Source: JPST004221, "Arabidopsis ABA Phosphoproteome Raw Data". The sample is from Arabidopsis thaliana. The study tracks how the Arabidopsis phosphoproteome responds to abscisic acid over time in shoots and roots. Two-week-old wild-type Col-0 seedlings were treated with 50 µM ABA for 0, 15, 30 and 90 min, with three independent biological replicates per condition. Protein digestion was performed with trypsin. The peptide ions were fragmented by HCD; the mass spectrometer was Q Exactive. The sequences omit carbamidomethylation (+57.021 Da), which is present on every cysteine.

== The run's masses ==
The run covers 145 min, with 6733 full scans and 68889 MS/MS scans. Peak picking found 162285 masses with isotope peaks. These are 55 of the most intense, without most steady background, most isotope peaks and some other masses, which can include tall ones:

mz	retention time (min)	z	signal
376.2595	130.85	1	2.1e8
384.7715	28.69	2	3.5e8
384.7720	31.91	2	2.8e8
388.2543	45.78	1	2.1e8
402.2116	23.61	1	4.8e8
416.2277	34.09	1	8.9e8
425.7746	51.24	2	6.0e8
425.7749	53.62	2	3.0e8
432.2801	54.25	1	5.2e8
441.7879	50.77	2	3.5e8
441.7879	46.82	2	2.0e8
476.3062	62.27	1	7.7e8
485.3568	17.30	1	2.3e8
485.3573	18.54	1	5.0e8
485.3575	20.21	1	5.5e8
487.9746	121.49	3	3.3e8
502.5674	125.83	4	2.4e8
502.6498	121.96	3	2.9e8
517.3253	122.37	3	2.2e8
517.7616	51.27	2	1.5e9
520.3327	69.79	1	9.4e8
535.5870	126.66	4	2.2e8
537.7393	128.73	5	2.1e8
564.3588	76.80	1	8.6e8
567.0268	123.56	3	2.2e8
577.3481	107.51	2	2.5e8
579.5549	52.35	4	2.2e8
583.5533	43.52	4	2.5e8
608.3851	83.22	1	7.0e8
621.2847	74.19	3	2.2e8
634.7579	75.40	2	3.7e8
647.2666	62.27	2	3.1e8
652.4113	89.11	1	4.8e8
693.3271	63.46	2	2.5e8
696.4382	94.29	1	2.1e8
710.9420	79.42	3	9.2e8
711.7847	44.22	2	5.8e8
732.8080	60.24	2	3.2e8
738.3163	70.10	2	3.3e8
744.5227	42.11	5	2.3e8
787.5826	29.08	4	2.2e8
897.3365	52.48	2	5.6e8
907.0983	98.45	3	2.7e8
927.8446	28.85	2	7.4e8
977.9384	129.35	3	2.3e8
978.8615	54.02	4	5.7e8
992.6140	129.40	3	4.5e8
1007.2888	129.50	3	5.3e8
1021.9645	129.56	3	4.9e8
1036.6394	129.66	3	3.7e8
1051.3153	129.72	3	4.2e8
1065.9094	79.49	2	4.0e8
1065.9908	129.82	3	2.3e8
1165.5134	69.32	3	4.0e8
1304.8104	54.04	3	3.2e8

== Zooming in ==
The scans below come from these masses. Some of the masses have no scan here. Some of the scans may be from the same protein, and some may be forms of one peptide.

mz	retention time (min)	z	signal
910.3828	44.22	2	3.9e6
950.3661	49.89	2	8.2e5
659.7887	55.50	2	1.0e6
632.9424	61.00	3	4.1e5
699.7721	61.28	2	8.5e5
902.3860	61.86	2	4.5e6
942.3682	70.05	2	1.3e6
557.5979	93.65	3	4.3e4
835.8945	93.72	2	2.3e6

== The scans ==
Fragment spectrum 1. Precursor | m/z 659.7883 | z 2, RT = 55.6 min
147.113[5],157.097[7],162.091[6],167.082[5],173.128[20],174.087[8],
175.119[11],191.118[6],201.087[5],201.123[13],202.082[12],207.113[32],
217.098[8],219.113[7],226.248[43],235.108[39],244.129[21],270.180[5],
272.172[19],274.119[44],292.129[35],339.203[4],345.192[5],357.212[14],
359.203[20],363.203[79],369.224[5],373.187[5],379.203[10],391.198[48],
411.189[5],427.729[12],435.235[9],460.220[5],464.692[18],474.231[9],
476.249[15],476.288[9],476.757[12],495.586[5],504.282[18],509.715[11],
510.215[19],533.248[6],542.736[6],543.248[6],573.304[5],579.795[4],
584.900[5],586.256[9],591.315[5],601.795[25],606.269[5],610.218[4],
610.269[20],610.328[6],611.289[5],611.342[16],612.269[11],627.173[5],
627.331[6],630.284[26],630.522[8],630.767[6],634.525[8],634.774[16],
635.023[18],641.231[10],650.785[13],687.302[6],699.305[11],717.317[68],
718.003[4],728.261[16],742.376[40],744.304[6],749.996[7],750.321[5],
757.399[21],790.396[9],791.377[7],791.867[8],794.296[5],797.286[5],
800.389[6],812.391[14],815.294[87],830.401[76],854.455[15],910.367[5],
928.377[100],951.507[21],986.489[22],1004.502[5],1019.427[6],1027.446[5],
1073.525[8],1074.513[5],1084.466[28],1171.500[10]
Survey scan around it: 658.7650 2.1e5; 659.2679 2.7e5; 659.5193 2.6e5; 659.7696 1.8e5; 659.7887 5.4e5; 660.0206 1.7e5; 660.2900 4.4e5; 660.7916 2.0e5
Likeliest peptide: FSGVLSSS[+79.9663]DSPR
Confidence in the match: high, 95%
Source protein: Autophagy-related protein 13a (ATG13A, Q9SCK0)
Annotated peaks:
internal GV 157.097
internal LS-28 173.128
y1 175.119
internal LS 201.123
a2 207.113
b2-18 217.098
b2 235.108
internal SGV 244.129
internal GVL 270.180
y2 272.172
b3-18 274.119
b3 292.129
internal SGVL 357.212
y3 359.203
a4 363.203
b4-18 373.187
b4 391.198
y8^2 464.692
y4 474.231
a5 476.288
b5 504.282
y10^2 542.736
y5-98 543.248
b6-18 573.304
y11^2 586.256
b6 591.315
y6-98 630.284
y5 641.231
precursor-18^2 650.785
y7-98 717.317
y6 728.261
y7-18 797.286
y7 815.294
y8-98 830.401
y8-18 910.367
y8 928.377
y10-98 986.489
y9 1027.446
y11-98 1073.525
y10 1084.466
y11 1171.500

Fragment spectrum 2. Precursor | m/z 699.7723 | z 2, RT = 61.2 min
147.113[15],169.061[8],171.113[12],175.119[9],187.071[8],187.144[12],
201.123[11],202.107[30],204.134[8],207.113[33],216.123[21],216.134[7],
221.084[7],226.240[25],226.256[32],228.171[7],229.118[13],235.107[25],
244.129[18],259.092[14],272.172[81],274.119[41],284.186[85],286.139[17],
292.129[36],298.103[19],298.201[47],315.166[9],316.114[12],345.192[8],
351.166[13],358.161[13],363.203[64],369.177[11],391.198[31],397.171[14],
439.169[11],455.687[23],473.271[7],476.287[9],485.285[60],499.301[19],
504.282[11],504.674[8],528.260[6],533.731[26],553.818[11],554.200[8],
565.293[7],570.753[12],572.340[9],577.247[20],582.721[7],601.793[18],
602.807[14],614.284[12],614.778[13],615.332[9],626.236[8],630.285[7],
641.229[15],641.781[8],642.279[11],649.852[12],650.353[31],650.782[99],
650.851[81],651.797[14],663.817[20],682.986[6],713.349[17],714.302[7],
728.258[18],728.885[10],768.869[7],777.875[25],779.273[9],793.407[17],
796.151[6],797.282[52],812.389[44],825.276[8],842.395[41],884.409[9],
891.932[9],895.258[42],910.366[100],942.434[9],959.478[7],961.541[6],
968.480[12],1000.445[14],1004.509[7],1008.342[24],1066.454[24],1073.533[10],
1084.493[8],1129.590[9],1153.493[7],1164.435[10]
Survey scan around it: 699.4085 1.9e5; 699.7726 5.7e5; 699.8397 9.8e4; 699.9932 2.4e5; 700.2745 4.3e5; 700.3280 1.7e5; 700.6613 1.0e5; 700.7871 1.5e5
Compared with scan 1, this peptide measures about 79.97 Da heavier. Shared peaks include scan 1's b2, b3, b4, b5, y1, y2, y5 and y6. Moved by the same mass, divided by the ion's charge: that scan's y3 to 439.169, y4 to 554.200, y7 to 895.258, y8 to 1008.342, y8^2 to 504.674.
Likeliest peptide: FSGVLS[+79.9663]SSDS[+79.9663]PR
Confidence in the match: very high, 98%
Source protein: Autophagy-related protein 13a (ATG13A, Q9SCK0)
Annotated peaks:
y1 175.119
a2 207.113
b2 235.107
internal SGV 244.129
y2 272.172
b3-18 274.119
b3 292.129
a4 363.203
b4 391.198
y3 439.169
y8-98^2 455.687
a5 476.287
b5 504.282
y8^2 504.674
y10-98^2 533.731
y4 554.200
y11-98^2 577.247
y10^2 582.721
y11^2 626.236
y6-98 630.285
y5 641.229
precursor-98^2 650.782
y6 728.258
y7-98 797.282
y7 895.258
y8-98 910.366
y8 1008.342
y10-98 1066.454
y11-98 1153.493
y10 1164.435

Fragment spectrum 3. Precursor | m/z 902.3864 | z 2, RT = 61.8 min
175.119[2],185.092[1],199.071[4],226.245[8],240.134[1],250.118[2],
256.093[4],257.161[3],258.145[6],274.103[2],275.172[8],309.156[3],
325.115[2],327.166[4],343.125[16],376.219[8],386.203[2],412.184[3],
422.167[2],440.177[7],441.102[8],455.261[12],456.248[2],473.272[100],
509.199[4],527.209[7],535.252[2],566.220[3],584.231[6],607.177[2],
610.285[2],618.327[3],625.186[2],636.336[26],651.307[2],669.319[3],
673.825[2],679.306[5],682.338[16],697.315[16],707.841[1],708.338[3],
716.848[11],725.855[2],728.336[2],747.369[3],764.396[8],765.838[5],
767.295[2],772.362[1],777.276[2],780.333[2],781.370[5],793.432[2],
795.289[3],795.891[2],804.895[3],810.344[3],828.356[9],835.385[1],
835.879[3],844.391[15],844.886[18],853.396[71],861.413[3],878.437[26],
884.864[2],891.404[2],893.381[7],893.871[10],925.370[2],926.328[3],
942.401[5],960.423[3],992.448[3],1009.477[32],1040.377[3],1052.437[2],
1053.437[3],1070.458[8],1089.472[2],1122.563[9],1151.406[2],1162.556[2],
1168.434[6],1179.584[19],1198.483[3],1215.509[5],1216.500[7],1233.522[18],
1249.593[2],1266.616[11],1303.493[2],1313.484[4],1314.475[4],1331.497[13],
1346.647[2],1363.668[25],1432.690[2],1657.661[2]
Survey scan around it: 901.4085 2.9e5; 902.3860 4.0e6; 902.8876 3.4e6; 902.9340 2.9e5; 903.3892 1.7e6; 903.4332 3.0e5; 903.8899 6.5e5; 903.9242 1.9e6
Likeliest peptide: SGES[+79.9663]PSGLMNQYPTQK
Confidence in the match: very high, 99%
Source protein: Autophagy-related protein 13a (ATG13A, Q9SCK0)
Annotated peaks:
internal PS 185.092
b3-18 256.093
y2-18 257.161
y2-17 258.145
b3 274.103
y2 275.172
internal PTQ-18 309.156
internal PTQ 327.166
b4-98 343.125
y3 376.219
b5-98 440.177
b4 441.102
y4-18 455.261
y4-17 456.248
y4 473.272
b6-98 527.209
b7-98 584.231
b6-18 607.177
y5-18 618.327
b6 625.186
y5 636.336
y12-17^2 673.825
y12^2 682.338
b8-98 697.315
y13-98^2 716.848
y6-17 747.369
y6 764.396
y13^2 765.838
a8 767.295
b8-18 777.276
y14-98^2 781.370
b8 795.289
b9-98 828.356
precursor-98^2 853.396
y7-17 861.413
y7 878.437
precursor-18^2 893.381
precursor-17^2 893.871
b9 926.328
b10-98 942.401
y8-17 992.448
y8 1009.477
b10 1040.377
b11-98 1070.458
y9 1122.563
b11-17 1151.406
y10-17 1162.556
b11 1168.434
y10 1179.584
b12-98 1233.522
y11-17 1249.593
y11 1266.616
b12-18 1313.484
b12-17 1314.475
b12 1331.497
y12-17 1346.647
y12 1363.668
y13-98 1432.690
b15 1657.661

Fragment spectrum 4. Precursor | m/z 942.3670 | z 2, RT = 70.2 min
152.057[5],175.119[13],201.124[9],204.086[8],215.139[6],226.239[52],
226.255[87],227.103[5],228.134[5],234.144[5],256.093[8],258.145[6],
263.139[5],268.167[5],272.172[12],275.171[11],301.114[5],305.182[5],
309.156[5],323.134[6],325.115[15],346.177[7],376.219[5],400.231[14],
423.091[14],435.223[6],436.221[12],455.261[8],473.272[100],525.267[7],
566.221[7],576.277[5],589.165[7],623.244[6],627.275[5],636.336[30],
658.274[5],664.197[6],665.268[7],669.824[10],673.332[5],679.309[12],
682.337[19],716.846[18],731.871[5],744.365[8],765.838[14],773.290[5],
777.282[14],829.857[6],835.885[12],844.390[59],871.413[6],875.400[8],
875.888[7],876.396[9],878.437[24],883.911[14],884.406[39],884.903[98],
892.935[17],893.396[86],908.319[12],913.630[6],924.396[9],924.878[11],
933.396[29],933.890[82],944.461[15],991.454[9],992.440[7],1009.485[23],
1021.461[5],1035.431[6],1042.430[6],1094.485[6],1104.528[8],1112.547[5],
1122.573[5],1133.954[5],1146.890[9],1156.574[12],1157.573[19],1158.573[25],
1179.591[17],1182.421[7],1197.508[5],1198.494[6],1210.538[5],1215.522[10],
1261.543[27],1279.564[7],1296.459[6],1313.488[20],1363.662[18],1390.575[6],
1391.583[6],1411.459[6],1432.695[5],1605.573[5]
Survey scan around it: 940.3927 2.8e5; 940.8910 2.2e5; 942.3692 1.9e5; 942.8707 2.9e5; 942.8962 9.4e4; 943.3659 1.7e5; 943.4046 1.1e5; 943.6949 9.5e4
Relative to scan 3, the neutral mass is about 79.96 Da heavier. Shared peaks include scan 3's y4, y5, y7, y8, y10, y12, y12^2 and y13^2. Shifted by that mass: scan 3's b12 to 1411.459.
Likeliest peptide: S[+79.9663]GES[+79.9663]PSGLMNQYPTQK
Confidence in the match: very high, 99%
Source protein: Autophagy-related protein 13a (ATG13A, Q9SCK0)
Annotated peaks:
b3-98 256.093
y2-17 258.145
y2 275.171
y3 376.219
b4-98 423.091
y4-18 455.261
y4 473.272
y5 636.336
b7-98 664.197
y12-18^2 673.332
y12^2 682.337
y13-98^2 716.846
y13^2 765.838
b8-98 777.282
y7 878.437
b9-98 908.319
y8 1009.485
y10 1179.591
b12-98 1313.488
y12 1363.662
b12 1411.459
y13-98 1432.695

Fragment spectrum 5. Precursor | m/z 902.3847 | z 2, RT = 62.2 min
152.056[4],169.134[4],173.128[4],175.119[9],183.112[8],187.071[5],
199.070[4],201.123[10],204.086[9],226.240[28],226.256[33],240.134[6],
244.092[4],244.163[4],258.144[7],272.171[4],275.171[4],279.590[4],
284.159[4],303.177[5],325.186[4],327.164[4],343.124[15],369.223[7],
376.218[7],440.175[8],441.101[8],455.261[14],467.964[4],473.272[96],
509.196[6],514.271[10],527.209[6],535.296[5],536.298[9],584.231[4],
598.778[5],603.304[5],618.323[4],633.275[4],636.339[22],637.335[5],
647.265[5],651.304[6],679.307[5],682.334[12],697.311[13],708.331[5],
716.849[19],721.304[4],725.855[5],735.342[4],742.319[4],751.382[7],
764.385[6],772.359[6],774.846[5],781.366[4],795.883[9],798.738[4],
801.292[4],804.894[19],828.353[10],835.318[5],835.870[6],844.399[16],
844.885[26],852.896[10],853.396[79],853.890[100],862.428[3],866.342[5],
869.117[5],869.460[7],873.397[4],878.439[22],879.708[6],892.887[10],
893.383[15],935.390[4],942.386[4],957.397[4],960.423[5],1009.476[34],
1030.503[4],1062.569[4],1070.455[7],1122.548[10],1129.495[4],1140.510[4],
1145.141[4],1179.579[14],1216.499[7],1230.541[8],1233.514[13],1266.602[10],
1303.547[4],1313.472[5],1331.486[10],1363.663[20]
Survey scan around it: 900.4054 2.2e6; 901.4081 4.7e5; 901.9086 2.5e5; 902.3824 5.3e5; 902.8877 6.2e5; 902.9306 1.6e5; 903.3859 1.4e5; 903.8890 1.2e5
The same precursor as scan 3 and at about the same time. Recurring here: that scan's y6, y7, y8, y9, y10, y11, y12 and y12^2.
Likeliest peptide: SGES[+79.9663]PSGLMNQYPTQK
Confidence in the match: very high, 98%
Source protein: Autophagy-related protein 13a (ATG13A, Q9SCK0)
Annotated peaks:
internal GE 187.071
y2-17 258.144
y2 275.171
internal PTQ 327.164
b4-98 343.124
y3 376.218
b5-98 440.175
b4 441.101
y4-18 455.261
y4 473.272
b6-98 527.209
b7-98 584.231
y5-18 618.323
y5 636.339
y12^2 682.334
b8-98 697.311
y13-98^2 716.849
y6 764.385
y14-98^2 781.366
b9-98 828.353
precursor-98^2 853.396
y7 878.439
precursor-18^2 893.383
b10-98 942.386
y8 1009.476
b11-98 1070.455
y9 1122.548
y10 1179.579
b12-98 1233.514
y11 1266.602
b12-18 1313.472
b12 1331.486
y12 1363.663

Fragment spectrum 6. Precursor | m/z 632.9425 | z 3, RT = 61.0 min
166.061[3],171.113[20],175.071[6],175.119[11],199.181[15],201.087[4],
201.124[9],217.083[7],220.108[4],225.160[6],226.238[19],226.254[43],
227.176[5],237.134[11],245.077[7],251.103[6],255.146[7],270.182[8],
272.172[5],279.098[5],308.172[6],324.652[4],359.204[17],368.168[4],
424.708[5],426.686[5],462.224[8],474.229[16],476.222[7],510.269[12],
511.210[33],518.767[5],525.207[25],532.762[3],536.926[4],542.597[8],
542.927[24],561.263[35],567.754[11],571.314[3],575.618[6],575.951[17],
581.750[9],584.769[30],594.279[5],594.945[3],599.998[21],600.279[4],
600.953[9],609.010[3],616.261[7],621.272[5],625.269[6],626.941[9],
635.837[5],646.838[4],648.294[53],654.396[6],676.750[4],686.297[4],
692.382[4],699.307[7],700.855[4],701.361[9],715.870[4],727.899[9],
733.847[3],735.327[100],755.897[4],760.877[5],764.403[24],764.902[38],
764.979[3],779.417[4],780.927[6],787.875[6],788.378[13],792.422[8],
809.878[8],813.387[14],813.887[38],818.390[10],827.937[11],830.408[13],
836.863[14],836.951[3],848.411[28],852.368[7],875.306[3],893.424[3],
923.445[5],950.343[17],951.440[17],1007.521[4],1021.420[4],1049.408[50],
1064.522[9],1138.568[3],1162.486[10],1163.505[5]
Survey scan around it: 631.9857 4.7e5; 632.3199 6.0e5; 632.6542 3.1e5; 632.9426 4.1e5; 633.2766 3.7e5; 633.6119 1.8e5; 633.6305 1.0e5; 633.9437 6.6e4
Relative to scan 1, this peptide measures about 578.24 Da heavier. The peaks in common include that scan's y1, y2, y3 and y4.
Likeliest peptide: YDS[+79.9663]GRFSGVLSSSDSPR
Confidence in the match: moderate, 80%
Alternatives: YDSGRFS[+79.9663]GVLSSSDSPR [very low, 20%]
The fragments leave the site open.
Source protein: Autophagy-related protein 13a (ATG13A, Q9SCK0)
Annotated peaks under the best match:
internal SS 175.071
y1 175.119
internal LS 201.124
a2 251.103
y2-17 255.146
internal GVL 270.182
y2 272.172
b2 279.098
y6^2 324.652
y3 359.204
y7^2 368.168
y8^2 424.708
b8-98^2 426.686
y4 474.229
b9-98^2 476.222
b9^2 525.207
b10-98^2 532.762
y5 561.263
b10^2 581.750
precursor-98^3 600.279
b11-18^2 616.261
b11^2 625.269
precursor-18^3 626.941
y6 648.294
y7 735.327
y15-98^2 760.877
y16-98^2 818.390
y8-18 830.408
y8 848.411
b8-98 852.368
b7-18 875.306
b8 950.343
b9-98 951.440
a9 1021.420
b9 1049.408
b10-98 1064.522
b10 1162.486

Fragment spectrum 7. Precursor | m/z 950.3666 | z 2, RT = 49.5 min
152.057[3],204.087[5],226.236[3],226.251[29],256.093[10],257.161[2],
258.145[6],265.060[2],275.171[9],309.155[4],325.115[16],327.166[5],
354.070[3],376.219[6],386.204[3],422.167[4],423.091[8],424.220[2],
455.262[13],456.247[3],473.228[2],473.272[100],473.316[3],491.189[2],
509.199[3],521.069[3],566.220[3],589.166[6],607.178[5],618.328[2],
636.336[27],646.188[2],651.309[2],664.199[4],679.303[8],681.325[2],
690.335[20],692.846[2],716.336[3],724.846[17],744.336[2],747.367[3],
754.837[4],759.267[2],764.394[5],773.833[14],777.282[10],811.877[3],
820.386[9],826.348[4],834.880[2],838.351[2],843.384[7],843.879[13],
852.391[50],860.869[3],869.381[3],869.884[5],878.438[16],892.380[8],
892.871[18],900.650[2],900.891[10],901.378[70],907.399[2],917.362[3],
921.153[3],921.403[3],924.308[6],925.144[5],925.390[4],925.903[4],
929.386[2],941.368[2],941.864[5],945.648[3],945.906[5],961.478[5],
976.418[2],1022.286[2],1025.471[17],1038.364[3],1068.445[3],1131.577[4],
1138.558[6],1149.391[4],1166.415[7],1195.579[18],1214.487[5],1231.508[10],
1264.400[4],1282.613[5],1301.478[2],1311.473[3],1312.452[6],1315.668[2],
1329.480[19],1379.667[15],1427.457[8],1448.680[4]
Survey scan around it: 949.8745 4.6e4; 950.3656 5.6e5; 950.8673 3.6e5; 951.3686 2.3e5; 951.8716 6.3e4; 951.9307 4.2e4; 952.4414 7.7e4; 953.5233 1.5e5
Relative to scan 4, the neutral mass is about 16.00 Da heavier. Shared peaks include scan 4's y2, y3, y4, y5 and y7. Moved by the same mass, divided by the ion's charge: scan 4's b12 to 1427.457, y8 to 1025.471, y10 to 1195.579, y12 to 1379.667, y12^2 to 690.335.
Likeliest peptide: S[+79.9663]GES[+79.9663]PSGLM[+15.9949]NQYPTQK
Confidence in the match: very high, 99%
Source protein: Autophagy-related protein 13a (ATG13A, Q9SCK0)
Annotated peaks:
b3-98 256.093
y2-18 257.161
y2-17 258.145
internal S[+79.9663]P 265.060
y2 275.171
internal PTQ-18 309.155
internal PTQ 327.166
b3 354.070
y3 376.219
b4-98 423.091
y4-18 455.262
y4-17 456.247
y4 473.272
b4 521.069
b6-98 607.178
y5-18 618.328
y5 636.336
b7-98 664.199
y12-18^2 681.325
y12^2 690.335
y13-98^2 724.846
y6-17 747.367
y6 764.394
y13^2 773.833
b8-98 777.282
y14^2 838.351
y7 878.438
precursor-98^2 901.378
precursor-18^2 941.368
precursor-18^2 13C 941.864
y8-64 961.478
b9 1022.286
y8 1025.471
b10-98 1038.364
y10-64 1131.577
y9 1138.558
b11-98 1166.415
y10 1195.579
b11 1264.400
y11 1282.613
y12-64 1315.668
b12-98 1329.480
y12 1379.667
b12 1427.457
y13-98 1448.680

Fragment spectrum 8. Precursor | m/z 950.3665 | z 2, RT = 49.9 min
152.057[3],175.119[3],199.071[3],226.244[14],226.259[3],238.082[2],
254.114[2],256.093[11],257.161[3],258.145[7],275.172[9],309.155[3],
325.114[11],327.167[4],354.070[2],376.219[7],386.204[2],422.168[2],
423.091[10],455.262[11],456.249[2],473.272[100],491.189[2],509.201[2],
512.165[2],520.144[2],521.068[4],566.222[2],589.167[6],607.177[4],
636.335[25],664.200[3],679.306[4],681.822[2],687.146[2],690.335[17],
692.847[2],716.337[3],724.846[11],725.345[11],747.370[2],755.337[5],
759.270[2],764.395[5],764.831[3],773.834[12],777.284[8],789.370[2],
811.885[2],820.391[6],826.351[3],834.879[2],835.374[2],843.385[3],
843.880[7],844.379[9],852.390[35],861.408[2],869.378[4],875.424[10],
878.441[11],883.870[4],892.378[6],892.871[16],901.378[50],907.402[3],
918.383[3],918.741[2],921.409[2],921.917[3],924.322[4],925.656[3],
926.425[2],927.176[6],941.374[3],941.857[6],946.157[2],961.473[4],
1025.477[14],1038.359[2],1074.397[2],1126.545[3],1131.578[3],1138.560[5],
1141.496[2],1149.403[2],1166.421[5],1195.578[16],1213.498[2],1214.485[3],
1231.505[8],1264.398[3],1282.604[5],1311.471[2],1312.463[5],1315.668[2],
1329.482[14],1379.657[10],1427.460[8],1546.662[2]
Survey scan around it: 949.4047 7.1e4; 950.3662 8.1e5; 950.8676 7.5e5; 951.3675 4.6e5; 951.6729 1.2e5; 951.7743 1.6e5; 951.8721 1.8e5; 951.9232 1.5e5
The same precursor as scan 7 and at about the same time. The peaks in common include that scan's y7, y8, y9, y10, y11, y12, y12^2 and y13^2.
Likeliest peptide: S[+79.9663]GES[+79.9663]PSGLM[+15.9949]NQYPTQK
Confidence in the match: very high, 99%
Source protein: Autophagy-related protein 13a (ATG13A, Q9SCK0)
Annotated peaks:
b3-98 256.093
y2-18 257.161
y2-17 258.145
y2 275.172
internal PTQ-18 309.155
internal PTQ 327.167
b3 354.070
y3 376.219
b4-98 423.091
y4-18 455.262
y4-17 456.249
y4 473.272
b5-98 520.144
b4 521.068
b6-98 607.177
y5 636.335
b7-98 664.200
y12-17^2 681.822
b6-18 687.146
y12^2 690.335
y13-98^2 724.846
y13-98^2 13C 725.345
y6-17 747.370
y6 764.395
y13-18^2 764.831
y13^2 773.834
b8-98 777.284
y14-98^2 789.370
y7-17 861.408
y7 878.441
precursor-98^2 901.378
b9-98 924.322
precursor-17^2 941.857
y8-64 961.473
y8 1025.477
b10-98 1038.359
y10-64 1131.578
y9 1138.560
b11-98 1166.421
y10 1195.578
b11 1264.398
y11 1282.604
y12-64 1315.668
b12-98 1329.482
y12 1379.657
b12 1427.460
y13 1546.662

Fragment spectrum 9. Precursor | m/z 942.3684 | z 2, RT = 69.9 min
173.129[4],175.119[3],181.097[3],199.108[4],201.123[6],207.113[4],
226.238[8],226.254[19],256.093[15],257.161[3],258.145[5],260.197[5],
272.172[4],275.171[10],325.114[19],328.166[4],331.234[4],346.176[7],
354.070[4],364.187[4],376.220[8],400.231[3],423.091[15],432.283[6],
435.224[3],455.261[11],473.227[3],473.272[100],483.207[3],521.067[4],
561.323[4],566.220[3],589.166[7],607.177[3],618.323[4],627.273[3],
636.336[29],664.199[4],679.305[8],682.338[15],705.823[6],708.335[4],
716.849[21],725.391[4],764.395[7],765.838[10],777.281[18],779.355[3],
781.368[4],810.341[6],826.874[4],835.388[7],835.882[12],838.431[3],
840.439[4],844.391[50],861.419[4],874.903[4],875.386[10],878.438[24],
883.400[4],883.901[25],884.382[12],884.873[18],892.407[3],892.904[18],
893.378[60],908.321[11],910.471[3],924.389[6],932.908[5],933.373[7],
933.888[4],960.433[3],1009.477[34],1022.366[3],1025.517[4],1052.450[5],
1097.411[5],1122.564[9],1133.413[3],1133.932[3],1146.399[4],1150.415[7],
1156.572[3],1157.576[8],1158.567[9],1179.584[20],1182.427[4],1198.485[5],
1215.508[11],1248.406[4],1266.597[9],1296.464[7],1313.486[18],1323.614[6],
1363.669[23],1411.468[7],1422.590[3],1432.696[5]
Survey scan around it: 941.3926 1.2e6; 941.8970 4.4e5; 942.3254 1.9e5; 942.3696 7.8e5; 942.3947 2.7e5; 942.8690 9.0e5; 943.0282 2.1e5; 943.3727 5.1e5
The same precursor as scan 4 and at about the same time. Shared peaks include that scan's y4, y5, y7, y8, y10, y12, y12^2 and y13^2.
Likeliest peptide: S[+79.9663]GES[+79.9663]PSGLMNQYPTQK
Confidence in the match: very high, 99%
Source protein: Autophagy-related protein 13a (ATG13A, Q9SCK0)
Annotated peaks:
internal PT-18 181.097
internal PT 199.108
b3-98 256.093
y2-18 257.161
y2-17 258.145
y2 275.171
b3 354.070
y3 376.220
b4-98 423.091
y4-18 455.261
y4 473.272
b4 521.067
b6-98 607.177
y5-18 618.323
y5 636.336
b7-98 664.199
y12^2 682.338
y13-98^2 716.849
y6 764.395
y13^2 765.838
b8-98 777.281
y14-98^2 781.368
y7-17 861.419
y7 878.438
precursor-98^2 893.378
b9-98 908.321
y8 1009.477
b10-98 1022.366
y9 1122.564
b11-98 1150.415
y10 1179.584
b11 1248.406
b12-98 1313.486
y12 1363.669
b12 1411.468
y13-98 1432.696

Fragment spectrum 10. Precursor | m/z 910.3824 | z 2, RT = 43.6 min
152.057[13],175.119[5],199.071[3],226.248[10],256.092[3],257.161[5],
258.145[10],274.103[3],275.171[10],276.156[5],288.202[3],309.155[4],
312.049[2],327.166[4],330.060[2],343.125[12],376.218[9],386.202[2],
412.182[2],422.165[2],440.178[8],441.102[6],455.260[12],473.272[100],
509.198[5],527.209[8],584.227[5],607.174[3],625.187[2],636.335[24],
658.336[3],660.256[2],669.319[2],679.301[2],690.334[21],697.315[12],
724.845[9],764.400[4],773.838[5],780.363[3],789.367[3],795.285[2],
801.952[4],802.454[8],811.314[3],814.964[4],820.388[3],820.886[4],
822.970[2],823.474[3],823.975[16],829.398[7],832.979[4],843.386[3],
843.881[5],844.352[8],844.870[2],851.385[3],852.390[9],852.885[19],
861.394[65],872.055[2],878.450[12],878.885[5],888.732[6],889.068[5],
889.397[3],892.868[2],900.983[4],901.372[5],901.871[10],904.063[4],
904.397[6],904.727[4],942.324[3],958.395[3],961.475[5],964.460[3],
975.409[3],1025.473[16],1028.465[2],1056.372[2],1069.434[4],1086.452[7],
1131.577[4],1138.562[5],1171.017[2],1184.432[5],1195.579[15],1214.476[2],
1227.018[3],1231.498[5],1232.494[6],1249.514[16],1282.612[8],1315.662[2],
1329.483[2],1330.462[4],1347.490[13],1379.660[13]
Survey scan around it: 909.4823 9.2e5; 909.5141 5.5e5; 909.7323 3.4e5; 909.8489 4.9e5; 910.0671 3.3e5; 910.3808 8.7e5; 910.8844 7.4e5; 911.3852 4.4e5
Relative to scan 8, the neutral mass is about 79.97 Da lighter. Shared peaks include that scan's y6, y8, y9, y10, y11, y12, y12^2 and y13^2. Shifted by that mass: that scan's b3 to 274.103, b4 to 441.102, b11 to 1184.432, b12 to 1347.490.
Likeliest peptide: SGES[+79.9663]PSGLM[+15.9949]NQYPTQK
Confidence in the match: very high, 99%
Source protein: Autophagy-related protein 13a (ATG13A, Q9SCK0)
Annotated peaks:
b3-18 256.092
y2-18 257.161
y2-17 258.145
b3 274.103
y2 275.171
internal PTQ-18 309.155
internal PTQ 327.166
b4-98 343.125
y3 376.218
b5-98 440.178
b4 441.102
y4-18 455.260
y4 473.272
b6-98 527.209
b7-98 584.227
b6-18 607.174
b6 625.187
y5 636.335
y12-64^2 658.336
y12^2 690.334
b8-98 697.315
y13-98^2 724.845
y6 764.400
y13^2 773.838
y14-98^2 789.367
b8 795.285
b9-98 844.352
precursor-98^2 861.394
precursor-18^2 901.372
precursor-17^2 901.871
b9 942.324
b10-98 958.395
y8-64 961.475
y8 1025.473
b10 1056.372
b11-98 1086.452
y10-64 1131.577
y9 1138.562
b11 1184.432
y10 1195.579
b12-98 1249.514
y11 1282.612
y12-64 1315.662
b12-18 1329.483
b12-17 1330.462
b12 1347.490
y12 1379.660

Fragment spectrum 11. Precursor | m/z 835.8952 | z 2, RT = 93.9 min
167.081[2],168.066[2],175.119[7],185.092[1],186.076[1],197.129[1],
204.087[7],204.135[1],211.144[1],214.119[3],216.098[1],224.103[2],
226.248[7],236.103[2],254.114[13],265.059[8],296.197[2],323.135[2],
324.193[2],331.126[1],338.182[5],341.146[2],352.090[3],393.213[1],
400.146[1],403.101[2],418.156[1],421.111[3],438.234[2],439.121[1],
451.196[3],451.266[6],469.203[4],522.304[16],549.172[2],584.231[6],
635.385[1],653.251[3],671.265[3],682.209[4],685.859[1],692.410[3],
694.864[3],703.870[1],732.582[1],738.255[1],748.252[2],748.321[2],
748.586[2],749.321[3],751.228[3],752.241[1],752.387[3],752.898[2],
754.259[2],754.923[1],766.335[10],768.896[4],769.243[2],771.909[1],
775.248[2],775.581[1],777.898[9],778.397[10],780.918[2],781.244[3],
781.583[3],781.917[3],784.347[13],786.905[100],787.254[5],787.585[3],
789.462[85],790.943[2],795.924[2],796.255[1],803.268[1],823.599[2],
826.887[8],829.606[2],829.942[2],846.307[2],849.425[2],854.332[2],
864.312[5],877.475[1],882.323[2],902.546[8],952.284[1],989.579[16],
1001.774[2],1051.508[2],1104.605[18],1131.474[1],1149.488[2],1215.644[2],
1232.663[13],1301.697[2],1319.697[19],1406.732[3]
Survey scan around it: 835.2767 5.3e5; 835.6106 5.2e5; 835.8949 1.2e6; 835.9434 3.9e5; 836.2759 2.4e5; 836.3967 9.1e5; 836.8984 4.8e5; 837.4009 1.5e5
Likeliest peptide: S[+79.9663]PSSQDSLPGIALYR
Confidence in the match: very high, 99%
Source protein: Autophagy-related protein 13a (ATG13A, Q9SCK0)
Annotated peaks:
b2-98 167.081
y1 175.119
internal PS 185.092
internal LP 211.144
internal SQ 216.098
b3-98 254.114
b2 265.059
internal SQD 331.126
y2 338.182
b4-98 341.146
b3 352.090
internal SSQD 418.156
b4-18 421.111
b4 439.121
y3 451.266
b5-98 469.203
y4 522.304
b5-18 549.172
b6-98 584.231
y5 635.385
b7-98 671.265
b6 682.209
y6 692.410
y13-18^2 694.864
y13^2 703.870
b7-18 751.228
y14^2 752.387
b7 769.243
b8-98 784.347
precursor-98^2 786.905
y7 789.462
precursor-18^2 826.887
a8 854.332
b8-18 864.312
b8 882.323
y8 902.546
y9 989.579
b11-98 1051.508
y10 1104.605
b11-18 1131.474
b11 1149.488
y11-17 1215.644
y11 1232.663
y12 1319.697
y13 1406.732

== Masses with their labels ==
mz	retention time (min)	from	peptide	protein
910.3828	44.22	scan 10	SGES[+79.9663]PSGLM[+15.9949]NQYPTQK	ATG13A
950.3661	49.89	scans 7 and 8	S[+79.9663]GES[+79.9663]PSGLM[+15.9949]NQYPTQK	ATG13A
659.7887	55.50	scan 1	FSGVLSSS[+79.9663]DSPR	ATG13A
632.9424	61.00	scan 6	YDS[+79.9663]GRFSGVLSSSDSPR (site uncertain)	ATG13A
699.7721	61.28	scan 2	FSGVLS[+79.9663]SSDS[+79.9663]PR	ATG13A
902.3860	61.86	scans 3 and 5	SGES[+79.9663]PSGLMNQYPTQK	ATG13A
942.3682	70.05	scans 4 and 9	S[+79.9663]GES[+79.9663]PSGLMNQYPTQK	ATG13A
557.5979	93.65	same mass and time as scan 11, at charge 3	S[+79.9663]PSSQDSLPGIALYR	ATG13A
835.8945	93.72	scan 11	S[+79.9663]PSSQDSLPGIALYR	ATG13A

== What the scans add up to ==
- Scans 1, 2, 3, 4, 5, 6, 7, 8, 9, 10 and 11: 4 peptides of Autophagy-related protein 13a (ATG13A, Q9SCK0). These scans cover residues 404-418, 422-437 and 444-460 of its 603 residues.